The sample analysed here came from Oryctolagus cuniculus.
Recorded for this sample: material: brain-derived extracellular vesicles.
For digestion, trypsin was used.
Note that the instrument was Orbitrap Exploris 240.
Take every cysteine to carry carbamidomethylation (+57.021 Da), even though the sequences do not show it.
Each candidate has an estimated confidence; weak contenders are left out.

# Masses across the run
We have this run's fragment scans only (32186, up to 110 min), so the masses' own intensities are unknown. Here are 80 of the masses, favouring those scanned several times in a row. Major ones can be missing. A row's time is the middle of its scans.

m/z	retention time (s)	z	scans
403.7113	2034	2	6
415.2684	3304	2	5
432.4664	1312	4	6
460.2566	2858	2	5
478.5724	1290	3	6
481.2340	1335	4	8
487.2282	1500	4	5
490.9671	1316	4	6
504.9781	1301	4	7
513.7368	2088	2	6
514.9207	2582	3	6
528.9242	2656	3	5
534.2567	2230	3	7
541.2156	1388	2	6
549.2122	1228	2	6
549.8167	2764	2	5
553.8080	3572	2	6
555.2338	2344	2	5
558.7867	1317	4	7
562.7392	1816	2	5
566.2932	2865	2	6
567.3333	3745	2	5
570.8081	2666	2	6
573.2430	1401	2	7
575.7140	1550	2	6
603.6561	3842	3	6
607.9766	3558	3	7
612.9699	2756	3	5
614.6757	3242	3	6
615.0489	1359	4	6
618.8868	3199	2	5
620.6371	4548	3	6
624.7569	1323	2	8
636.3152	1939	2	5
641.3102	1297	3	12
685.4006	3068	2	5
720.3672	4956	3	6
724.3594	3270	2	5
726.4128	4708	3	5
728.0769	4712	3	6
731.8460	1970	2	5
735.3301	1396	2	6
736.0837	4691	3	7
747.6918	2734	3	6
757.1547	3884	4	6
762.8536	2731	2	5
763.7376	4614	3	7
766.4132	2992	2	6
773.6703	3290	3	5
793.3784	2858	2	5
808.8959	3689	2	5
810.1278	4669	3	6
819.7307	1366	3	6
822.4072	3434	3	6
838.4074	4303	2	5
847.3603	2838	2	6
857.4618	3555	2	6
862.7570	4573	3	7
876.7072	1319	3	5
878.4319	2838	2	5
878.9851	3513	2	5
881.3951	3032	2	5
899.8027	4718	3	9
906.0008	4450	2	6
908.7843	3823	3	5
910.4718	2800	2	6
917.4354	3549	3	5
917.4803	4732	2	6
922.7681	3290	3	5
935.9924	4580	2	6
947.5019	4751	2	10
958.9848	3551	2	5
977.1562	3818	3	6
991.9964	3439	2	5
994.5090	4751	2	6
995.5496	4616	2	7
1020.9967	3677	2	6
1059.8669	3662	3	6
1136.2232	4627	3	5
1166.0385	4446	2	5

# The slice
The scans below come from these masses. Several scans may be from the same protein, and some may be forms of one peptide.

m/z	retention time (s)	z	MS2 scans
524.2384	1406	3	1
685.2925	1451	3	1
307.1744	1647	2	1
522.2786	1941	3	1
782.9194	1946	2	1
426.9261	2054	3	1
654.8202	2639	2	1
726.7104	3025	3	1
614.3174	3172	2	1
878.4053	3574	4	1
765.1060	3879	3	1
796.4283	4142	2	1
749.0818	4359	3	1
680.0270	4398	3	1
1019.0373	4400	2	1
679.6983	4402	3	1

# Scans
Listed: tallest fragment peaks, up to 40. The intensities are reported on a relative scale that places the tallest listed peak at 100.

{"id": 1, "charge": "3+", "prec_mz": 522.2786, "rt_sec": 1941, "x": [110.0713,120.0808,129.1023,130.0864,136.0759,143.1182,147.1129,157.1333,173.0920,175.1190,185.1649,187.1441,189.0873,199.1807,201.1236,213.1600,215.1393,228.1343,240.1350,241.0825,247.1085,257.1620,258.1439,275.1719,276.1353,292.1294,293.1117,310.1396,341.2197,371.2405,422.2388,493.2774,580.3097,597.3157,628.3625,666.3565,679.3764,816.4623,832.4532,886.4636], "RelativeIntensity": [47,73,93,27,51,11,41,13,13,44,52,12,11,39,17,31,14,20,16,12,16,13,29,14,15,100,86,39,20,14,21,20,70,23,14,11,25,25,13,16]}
Candidate: KKELEEEVSAFQK, confident
Source protein: Septin (SEPTIN11, G1SF47)
Ion assignments: {"147.1129": "y1", "275.1719": "y2", "422.2388": "y3", "493.2774": "y4", "580.3097": "y5", "679.3764": "y6", "129.1023": "b2++", "628.3625": "b5", "130.0864": "y1-NH3", "257.1620": "y2-H2O", "258.1439": "y2-NH3", "120.0808": "F immonium"}

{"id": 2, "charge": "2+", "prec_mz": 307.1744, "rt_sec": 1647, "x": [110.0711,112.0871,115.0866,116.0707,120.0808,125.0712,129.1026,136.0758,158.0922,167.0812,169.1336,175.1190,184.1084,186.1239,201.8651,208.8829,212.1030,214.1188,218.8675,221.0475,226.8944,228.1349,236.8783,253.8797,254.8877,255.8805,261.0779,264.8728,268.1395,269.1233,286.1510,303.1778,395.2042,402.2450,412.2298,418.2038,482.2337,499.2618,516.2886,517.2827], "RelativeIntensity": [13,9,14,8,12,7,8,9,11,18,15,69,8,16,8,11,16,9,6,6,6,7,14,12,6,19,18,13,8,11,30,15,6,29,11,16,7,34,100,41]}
Candidate: none found

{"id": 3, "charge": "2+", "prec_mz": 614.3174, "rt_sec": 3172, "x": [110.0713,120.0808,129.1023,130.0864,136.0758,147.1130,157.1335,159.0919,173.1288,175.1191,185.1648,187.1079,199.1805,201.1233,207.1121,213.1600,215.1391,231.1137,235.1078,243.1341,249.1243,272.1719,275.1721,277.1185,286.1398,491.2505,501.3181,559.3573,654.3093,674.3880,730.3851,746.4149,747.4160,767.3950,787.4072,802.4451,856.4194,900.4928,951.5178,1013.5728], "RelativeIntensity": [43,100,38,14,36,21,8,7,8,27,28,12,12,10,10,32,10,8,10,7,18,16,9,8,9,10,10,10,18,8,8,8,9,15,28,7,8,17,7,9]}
Candidate: EFALLYSEGAK, confident
Source protein: Prostaglandin-H2 D-isomerase (Q9N2C2)
Ion assignments: {"147.1130": "y1", "275.1721": "y3", "491.2505": "y5", "654.3093": "y6", "767.3950": "y7", "951.5178": "y9", "277.1185": "b2", "129.1023": "y1-H2O", "130.0864": "y1-NH3", "201.1233": "y2-NH3", "249.1243": "a2", "120.0808": "F immonium", "136.0758": "Y immonium"}
Apparently also in the isolation window: LEVERDNLAQDLGTLR, 3+, precursor 614.66. Ions: y1 175.1191, b2 243.1341, y5 559.3573, y6 674.3880, y7 802.4451, b7 856.4194

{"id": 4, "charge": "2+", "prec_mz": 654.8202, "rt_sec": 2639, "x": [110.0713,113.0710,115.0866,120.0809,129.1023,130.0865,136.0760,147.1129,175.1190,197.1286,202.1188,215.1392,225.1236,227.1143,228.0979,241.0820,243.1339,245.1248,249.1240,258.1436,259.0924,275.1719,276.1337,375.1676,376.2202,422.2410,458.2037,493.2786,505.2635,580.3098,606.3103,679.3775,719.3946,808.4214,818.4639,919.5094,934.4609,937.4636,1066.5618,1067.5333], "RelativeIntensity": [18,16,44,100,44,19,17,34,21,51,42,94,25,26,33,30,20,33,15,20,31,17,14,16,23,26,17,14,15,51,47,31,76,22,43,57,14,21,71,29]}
Against scan 1, this peptide measures about 256.19 Da lighter. Recurring here: scan 1's y1, y2, y3, y4, y5 and y6.
Candidate: ELEEEVSAFQK, confident
Source protein: Septin (SEPTIN11, G1SF47)
Ion assignments: {"147.1129": "y1", "275.1719": "y2", "422.2410": "y3", "493.2786": "y4", "580.3098": "y5", "679.3775": "y6", "808.4214": "y7", "937.4636": "y8", "243.1339": "b2", "129.1023": "y1-H2O", "130.0865": "y1-NH3", "258.1436": "y2-NH3", "225.1236": "b2-H2O", "215.1392": "a2", "120.0809": "F immonium"}

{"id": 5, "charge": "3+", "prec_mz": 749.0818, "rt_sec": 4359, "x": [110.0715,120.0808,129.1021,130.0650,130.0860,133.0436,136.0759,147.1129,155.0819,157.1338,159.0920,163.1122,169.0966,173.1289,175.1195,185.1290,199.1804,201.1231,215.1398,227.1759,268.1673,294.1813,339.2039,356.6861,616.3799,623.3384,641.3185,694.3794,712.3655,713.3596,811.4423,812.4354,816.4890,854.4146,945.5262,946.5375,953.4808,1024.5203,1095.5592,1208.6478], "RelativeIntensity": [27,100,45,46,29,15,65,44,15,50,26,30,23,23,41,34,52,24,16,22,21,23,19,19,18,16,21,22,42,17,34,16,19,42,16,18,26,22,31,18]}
Candidate: IIPAVASTNAVIAAVCATEVFK, fairly confident
Source protein: NEDD8-activating enzyme E1 catalytic subunit (UBA3, G1SUM3)
Ion assignments: {"147.1129": "y1", "294.1813": "y2", "623.3384": "y5", "694.3794": "y6", "854.4146": "y7", "953.4808": "y8", "1024.5203": "y9", "1095.5592": "y10", "1208.6478": "y11", "227.1759": "b2", "129.1021": "y1-H2O", "130.0860": "y1-NH3", "199.1804": "a2", "268.1673": "int. PAV", "339.2039": "int. PAVA", "120.0808": "F immonium", "133.0436": "C(cam) immonium"}

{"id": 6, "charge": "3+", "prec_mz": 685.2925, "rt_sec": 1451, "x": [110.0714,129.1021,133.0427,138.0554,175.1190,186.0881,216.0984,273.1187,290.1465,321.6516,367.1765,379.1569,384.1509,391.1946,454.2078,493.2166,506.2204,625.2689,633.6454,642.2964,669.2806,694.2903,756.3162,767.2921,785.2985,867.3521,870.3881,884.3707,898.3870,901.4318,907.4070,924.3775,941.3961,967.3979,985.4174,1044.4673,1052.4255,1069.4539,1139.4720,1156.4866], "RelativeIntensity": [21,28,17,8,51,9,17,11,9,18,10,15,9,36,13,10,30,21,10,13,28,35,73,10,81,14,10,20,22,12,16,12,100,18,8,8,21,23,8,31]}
Candidate: ATGHSGGGCISQGQSYDTDR, confident
Source protein: protein-ribulosamine 3-kinase (FN3KRP, G1TCX1)
Ion assignments: {"175.1190": "y1", "290.1465": "y2", "391.1946": "y3", "506.2204": "y4", "669.2806": "y5", "756.3162": "y6", "884.3707": "y7", "941.3961": "y8", "1069.4539": "y9", "1156.4866": "y10", "367.1765": "b4", "454.2078": "b5", "625.2689": "b8", "785.2985": "b9", "898.3870": "b10", "985.4174": "b11", "493.2166": "b11++", "273.1187": "y2-NH3", "867.3521": "y7-NH3", "924.3775": "y8-NH3", "1052.4255": "y9-NH3", "1139.4720": "y10-NH3", "767.2921": "b9-H2O", "384.1509": "b9-H2O++", "967.3979": "b11-H2O", "870.3881": "a10", "186.0881": "int. QG", "216.0984": "int. SQ", "110.0714": "H immonium", "133.0427": "C(cam) immonium"}

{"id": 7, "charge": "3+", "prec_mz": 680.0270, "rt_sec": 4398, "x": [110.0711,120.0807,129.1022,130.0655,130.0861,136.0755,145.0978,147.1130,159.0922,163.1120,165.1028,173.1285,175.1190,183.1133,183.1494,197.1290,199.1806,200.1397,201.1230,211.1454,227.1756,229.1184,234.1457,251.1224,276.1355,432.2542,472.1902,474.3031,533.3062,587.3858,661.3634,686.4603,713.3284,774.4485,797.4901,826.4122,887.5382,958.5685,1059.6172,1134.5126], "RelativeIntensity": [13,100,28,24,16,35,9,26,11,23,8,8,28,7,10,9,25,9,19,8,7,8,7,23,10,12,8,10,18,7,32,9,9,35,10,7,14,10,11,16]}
Candidate: MFEGELASLTAILQTGTVR selected as M+1, fairly confident
Source protein: protein-ribulosamine 3-kinase (FN3KRP, G1TCX1)
Ion assignments: {"175.1190": "y1", "432.2542": "y4", "533.3062": "y5", "661.3634": "y6", "774.4485": "y7", "887.5382": "y8", "958.5685": "y9", "1059.6172": "y10", "251.1224": "a2", "173.1285": "int. SL-CO", "183.1133": "int. SL-H2O", "199.1806": "int. IL-CO", "201.1230": "int. SL", "227.1756": "int. IL", "120.0807": "F immonium"}

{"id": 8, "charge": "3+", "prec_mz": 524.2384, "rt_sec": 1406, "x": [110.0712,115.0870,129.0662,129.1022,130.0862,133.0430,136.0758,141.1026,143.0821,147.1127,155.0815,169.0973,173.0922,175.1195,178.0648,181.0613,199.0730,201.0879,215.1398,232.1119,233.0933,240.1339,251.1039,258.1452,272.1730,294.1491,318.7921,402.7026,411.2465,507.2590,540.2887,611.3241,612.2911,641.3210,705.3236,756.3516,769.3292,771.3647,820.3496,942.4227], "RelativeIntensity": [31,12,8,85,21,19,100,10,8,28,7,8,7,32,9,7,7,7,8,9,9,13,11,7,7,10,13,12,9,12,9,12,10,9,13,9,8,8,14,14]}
Candidate: QNESAVGNCAEHVR, fairly confident
Source protein: Coiled-coil-helix-coiled-coil-helix domain containing 5 (CHCHD5, A0A5F9CZB3)
Ion assignments: {"175.1195": "y1", "411.2465": "y3", "540.2887": "y4", "611.3241": "y5", "771.3647": "y6", "942.4227": "y8", "110.0712": "H immonium", "133.0430": "C(cam) immonium"}

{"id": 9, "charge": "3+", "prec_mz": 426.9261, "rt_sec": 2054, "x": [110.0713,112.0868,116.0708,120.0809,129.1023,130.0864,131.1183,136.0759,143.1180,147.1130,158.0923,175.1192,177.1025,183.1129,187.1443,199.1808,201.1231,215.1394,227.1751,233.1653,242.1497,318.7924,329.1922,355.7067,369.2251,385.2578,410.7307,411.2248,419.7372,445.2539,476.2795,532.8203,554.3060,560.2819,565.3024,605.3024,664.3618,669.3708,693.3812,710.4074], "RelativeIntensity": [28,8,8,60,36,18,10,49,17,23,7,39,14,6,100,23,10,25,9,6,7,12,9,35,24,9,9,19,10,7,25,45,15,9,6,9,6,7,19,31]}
Candidate: TLLLQPAGRPGR, confident
Source protein: Prostaglandin-H2 D-isomerase (Q9N2C2)
Ion assignments: {"175.1192": "y1", "329.1922": "y3", "710.4074": "y7", "355.7067": "y7++", "419.7372": "y8++", "476.2795": "y9++", "532.8203": "y10++", "215.1394": "b2", "158.0923": "y1-NH3", "693.3812": "y7-NH3", "411.2248": "y8-NH3++", "187.1443": "a2", "199.1808": "int. LL-CO", "227.1751": "int. LL", "242.1497": "int. LQ", "112.0868": "R-NH3 immonium"}

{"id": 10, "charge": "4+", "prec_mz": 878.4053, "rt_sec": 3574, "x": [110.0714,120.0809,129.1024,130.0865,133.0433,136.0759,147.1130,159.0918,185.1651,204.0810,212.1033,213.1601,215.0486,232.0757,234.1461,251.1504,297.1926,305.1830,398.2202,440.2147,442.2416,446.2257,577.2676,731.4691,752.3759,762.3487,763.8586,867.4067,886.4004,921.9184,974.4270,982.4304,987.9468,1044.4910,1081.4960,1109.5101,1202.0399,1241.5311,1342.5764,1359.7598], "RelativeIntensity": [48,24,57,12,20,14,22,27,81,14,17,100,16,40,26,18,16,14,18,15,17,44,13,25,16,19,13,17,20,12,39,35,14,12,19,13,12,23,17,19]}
Candidate: none found
A peptide near this m/z would explain some peaks: LVIPGGIDTSTHFHQTFMNATCVDDFYHGTK, 4+, precursor 878.16. Ions: y1 147.1130, b2 213.1601, y3 305.1830, y4 442.2416, y6 752.3759, y8 982.4304, y9 1081.4960, y10 1241.5311, y11 1342.5764

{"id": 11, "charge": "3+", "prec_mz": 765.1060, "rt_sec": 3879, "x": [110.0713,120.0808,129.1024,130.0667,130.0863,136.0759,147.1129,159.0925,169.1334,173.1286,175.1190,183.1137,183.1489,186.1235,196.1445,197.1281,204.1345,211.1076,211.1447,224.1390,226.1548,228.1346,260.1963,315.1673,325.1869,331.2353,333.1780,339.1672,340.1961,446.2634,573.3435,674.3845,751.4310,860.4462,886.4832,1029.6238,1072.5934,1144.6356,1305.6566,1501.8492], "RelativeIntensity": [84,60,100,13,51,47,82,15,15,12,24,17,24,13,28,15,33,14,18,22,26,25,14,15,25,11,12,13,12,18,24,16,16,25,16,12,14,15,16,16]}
Candidate: no peptide assigned

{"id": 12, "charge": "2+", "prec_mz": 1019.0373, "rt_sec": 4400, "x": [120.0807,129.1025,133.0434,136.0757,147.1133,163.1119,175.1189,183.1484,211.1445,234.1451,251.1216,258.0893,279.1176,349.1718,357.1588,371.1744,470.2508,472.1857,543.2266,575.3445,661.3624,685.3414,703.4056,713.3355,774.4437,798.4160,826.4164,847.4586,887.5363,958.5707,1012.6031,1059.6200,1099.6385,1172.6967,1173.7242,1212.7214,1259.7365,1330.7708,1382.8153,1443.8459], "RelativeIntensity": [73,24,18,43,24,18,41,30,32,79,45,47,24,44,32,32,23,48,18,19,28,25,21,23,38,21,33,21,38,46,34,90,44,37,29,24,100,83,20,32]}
Candidate: MFEGELASLTAILQTGTVR, confident
Source protein: protein-ribulosamine 3-kinase (FN3KRP, G1TCX1)
Ion assignments: {"175.1189": "y1", "661.3624": "y6", "774.4437": "y7", "887.5363": "y8", "958.5707": "y9", "1059.6200": "y10", "1172.6967": "y11", "1259.7365": "y12", "1330.7708": "y13", "1443.8459": "y14", "279.1176": "b2", "251.1216": "a2", "120.0807": "F immonium"}

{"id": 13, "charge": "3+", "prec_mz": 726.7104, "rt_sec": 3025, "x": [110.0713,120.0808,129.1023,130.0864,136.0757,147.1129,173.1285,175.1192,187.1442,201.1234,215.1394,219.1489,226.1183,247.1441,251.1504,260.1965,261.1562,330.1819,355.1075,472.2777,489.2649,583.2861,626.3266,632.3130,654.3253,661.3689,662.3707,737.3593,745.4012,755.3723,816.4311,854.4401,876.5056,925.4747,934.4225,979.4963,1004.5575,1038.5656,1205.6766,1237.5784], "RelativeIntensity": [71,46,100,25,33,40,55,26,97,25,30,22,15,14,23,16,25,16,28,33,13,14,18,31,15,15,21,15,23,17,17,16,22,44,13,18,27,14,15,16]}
Candidate: SLSSHAATLGSQLADLHLDNK, confident
Source protein: protein-ribulosamine 3-kinase (FN3KRP, G1TCX1)
Ion assignments: {"147.1129": "y1", "261.1562": "y2", "489.2649": "y4", "626.3266": "y5", "854.4401": "y7", "1038.5656": "y9", "201.1234": "b2", "583.2861": "b6", "654.3253": "b7", "755.3723": "b8", "925.4747": "b10", "129.1023": "y1-H2O", "130.0864": "y1-NH3", "737.3593": "b8-H2O", "173.1285": "a2", "110.0713": "H immonium"}
Apparently also in the isolation window: TIEEYAICPDLK, 2+, precursor 726.36. Ions: b2 215.1394, y2 260.1965, y4 472.2777, y5 632.3130, y7 816.4311, y8 979.4963, y10 1237.5784

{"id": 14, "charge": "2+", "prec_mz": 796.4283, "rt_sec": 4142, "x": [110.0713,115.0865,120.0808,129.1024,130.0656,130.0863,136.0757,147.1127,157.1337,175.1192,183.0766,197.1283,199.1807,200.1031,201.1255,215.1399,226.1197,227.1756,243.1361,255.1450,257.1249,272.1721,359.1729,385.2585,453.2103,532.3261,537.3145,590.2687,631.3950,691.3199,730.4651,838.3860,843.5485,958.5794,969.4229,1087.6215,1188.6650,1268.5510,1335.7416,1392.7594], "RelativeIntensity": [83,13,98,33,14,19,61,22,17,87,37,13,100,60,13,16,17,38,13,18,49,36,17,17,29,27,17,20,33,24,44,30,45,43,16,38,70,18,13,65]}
Candidate: AQGFTEDIVVFLPR, confident
Source protein: Prostaglandin-H2 D-isomerase (Q9N2C2)
Ion assignments: {"175.1192": "y1", "272.1721": "y2", "385.2585": "y3", "532.3261": "y4", "631.3950": "y5", "730.4651": "y6", "843.5485": "y7", "958.5794": "y8", "1087.6215": "y9", "1188.6650": "y10", "1335.7416": "y11", "1392.7594": "y12", "200.1031": "b2", "257.1249": "b3", "255.1450": "y2-NH3", "183.0766": "b2-NH3", "120.0808": "F immonium"}

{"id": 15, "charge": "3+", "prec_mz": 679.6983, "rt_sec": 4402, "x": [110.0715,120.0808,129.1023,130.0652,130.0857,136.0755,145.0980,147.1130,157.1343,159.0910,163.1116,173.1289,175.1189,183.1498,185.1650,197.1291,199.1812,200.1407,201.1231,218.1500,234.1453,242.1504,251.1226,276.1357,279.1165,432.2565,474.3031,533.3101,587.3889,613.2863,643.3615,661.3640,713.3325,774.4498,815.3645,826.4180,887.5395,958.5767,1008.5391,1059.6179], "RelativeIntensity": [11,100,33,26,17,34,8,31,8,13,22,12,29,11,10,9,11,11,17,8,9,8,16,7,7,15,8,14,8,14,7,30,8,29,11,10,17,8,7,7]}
The same neutral mass as scan 12, at another charge and at about the same time. The peaks in common include that scan's b2, y1, y6, y7, y8, y9 and y10.
Candidate: MFEGELASLTAILQTGTVR, fairly confident
Source protein: protein-ribulosamine 3-kinase (FN3KRP, G1TCX1)
Ion assignments: {"175.1189": "y1", "432.2565": "y4", "533.3101": "y5", "661.3640": "y6", "774.4498": "y7", "887.5395": "y8", "958.5767": "y9", "1059.6179": "y10", "279.1165": "b2", "643.3615": "y6-H2O", "251.1226": "a2", "173.1289": "int. SL-CO", "201.1231": "int. SL", "242.1504": "int. LQ", "120.0808": "F immonium"}

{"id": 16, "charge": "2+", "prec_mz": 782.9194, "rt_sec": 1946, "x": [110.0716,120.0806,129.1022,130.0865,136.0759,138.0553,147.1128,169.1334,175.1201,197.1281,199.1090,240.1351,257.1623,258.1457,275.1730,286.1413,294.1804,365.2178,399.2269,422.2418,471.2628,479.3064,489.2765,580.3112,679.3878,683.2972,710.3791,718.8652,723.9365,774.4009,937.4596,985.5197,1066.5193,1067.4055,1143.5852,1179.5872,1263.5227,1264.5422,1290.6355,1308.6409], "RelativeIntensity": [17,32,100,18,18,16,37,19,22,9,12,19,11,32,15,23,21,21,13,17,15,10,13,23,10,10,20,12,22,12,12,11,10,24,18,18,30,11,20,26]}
Same neutral mass as scan 1, in a different charge state and at about the same time. Recurring here: scan 1's y1, y2, y3, y5 and y6.
Candidate: KKELEEEVSAFQK, fairly confident
Source protein: Septin (SEPTIN11, G1SF47)
Ion assignments: {"147.1128": "y1", "275.1730": "y2", "422.2418": "y3", "580.3112": "y5", "679.3878": "y6", "937.4596": "y8", "1066.5193": "y9", "1179.5872": "y10", "1308.6409": "y11", "718.8652": "y12++", "985.5197": "b8", "1143.5852": "b10", "1290.6355": "b11", "129.1022": "y1-H2O", "130.0865": "y1-NH3", "257.1623": "y2-H2O", "258.1457": "y2-NH3", "774.4009": "prec-NH3++", "120.0806": "F immonium"}

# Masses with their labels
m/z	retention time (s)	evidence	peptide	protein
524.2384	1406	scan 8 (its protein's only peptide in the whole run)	QNESAVGNCAEHVR	CHCHD5 (rests on one peptide)
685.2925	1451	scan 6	ATGHSGGGCISQGQSYDTDR	FN3KRP
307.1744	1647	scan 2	unknown	-
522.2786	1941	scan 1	KKELEEEVSAFQK	SEPTIN11
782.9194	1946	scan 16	KKELEEEVSAFQK	SEPTIN11
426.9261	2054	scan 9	TLLLQPAGRPGR	Prostaglandin-H2 D-isomerase (Q9N2C2)
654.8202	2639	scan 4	ELEEEVSAFQK	SEPTIN11
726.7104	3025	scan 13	SLSSHAATLGSQLADLHLDNK	FN3KRP
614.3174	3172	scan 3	EFALLYSEGAK	Prostaglandin-H2 D-isomerase (Q9N2C2)
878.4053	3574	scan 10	unknown	-
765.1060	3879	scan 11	unknown	-
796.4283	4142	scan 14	AQGFTEDIVVFLPR	Prostaglandin-H2 D-isomerase (Q9N2C2)
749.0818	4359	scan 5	IIPAVASTNAVIAAVCATEVFK	UBA3
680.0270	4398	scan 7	MFEGELASLTAILQTGTVR selected as M+1	FN3KRP
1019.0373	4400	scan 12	MFEGELASLTAILQTGTVR	FN3KRP
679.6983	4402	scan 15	MFEGELASLTAILQTGTVR	FN3KRP

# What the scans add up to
- Scans 1, 4 and 16: 2 peptides of Septin (SEPTIN11, G1SF47). These scans cover residues 385-397 of its 432 residues.
- Scans 3, 9 and 14: 3 peptides of Prostaglandin-H2 D-isomerase (Q9N2C2). These scans cover residues 93-104, 127-137 and 169-182 of its 191 residues.
- Scans 6, 7, 12, 13 and 15: 3 peptides of protein-ribulosamine 3-kinase (FN3KRP, G1TCX1). These scans cover residues 16-35, 51-69 and 95-115 of its 309 residues.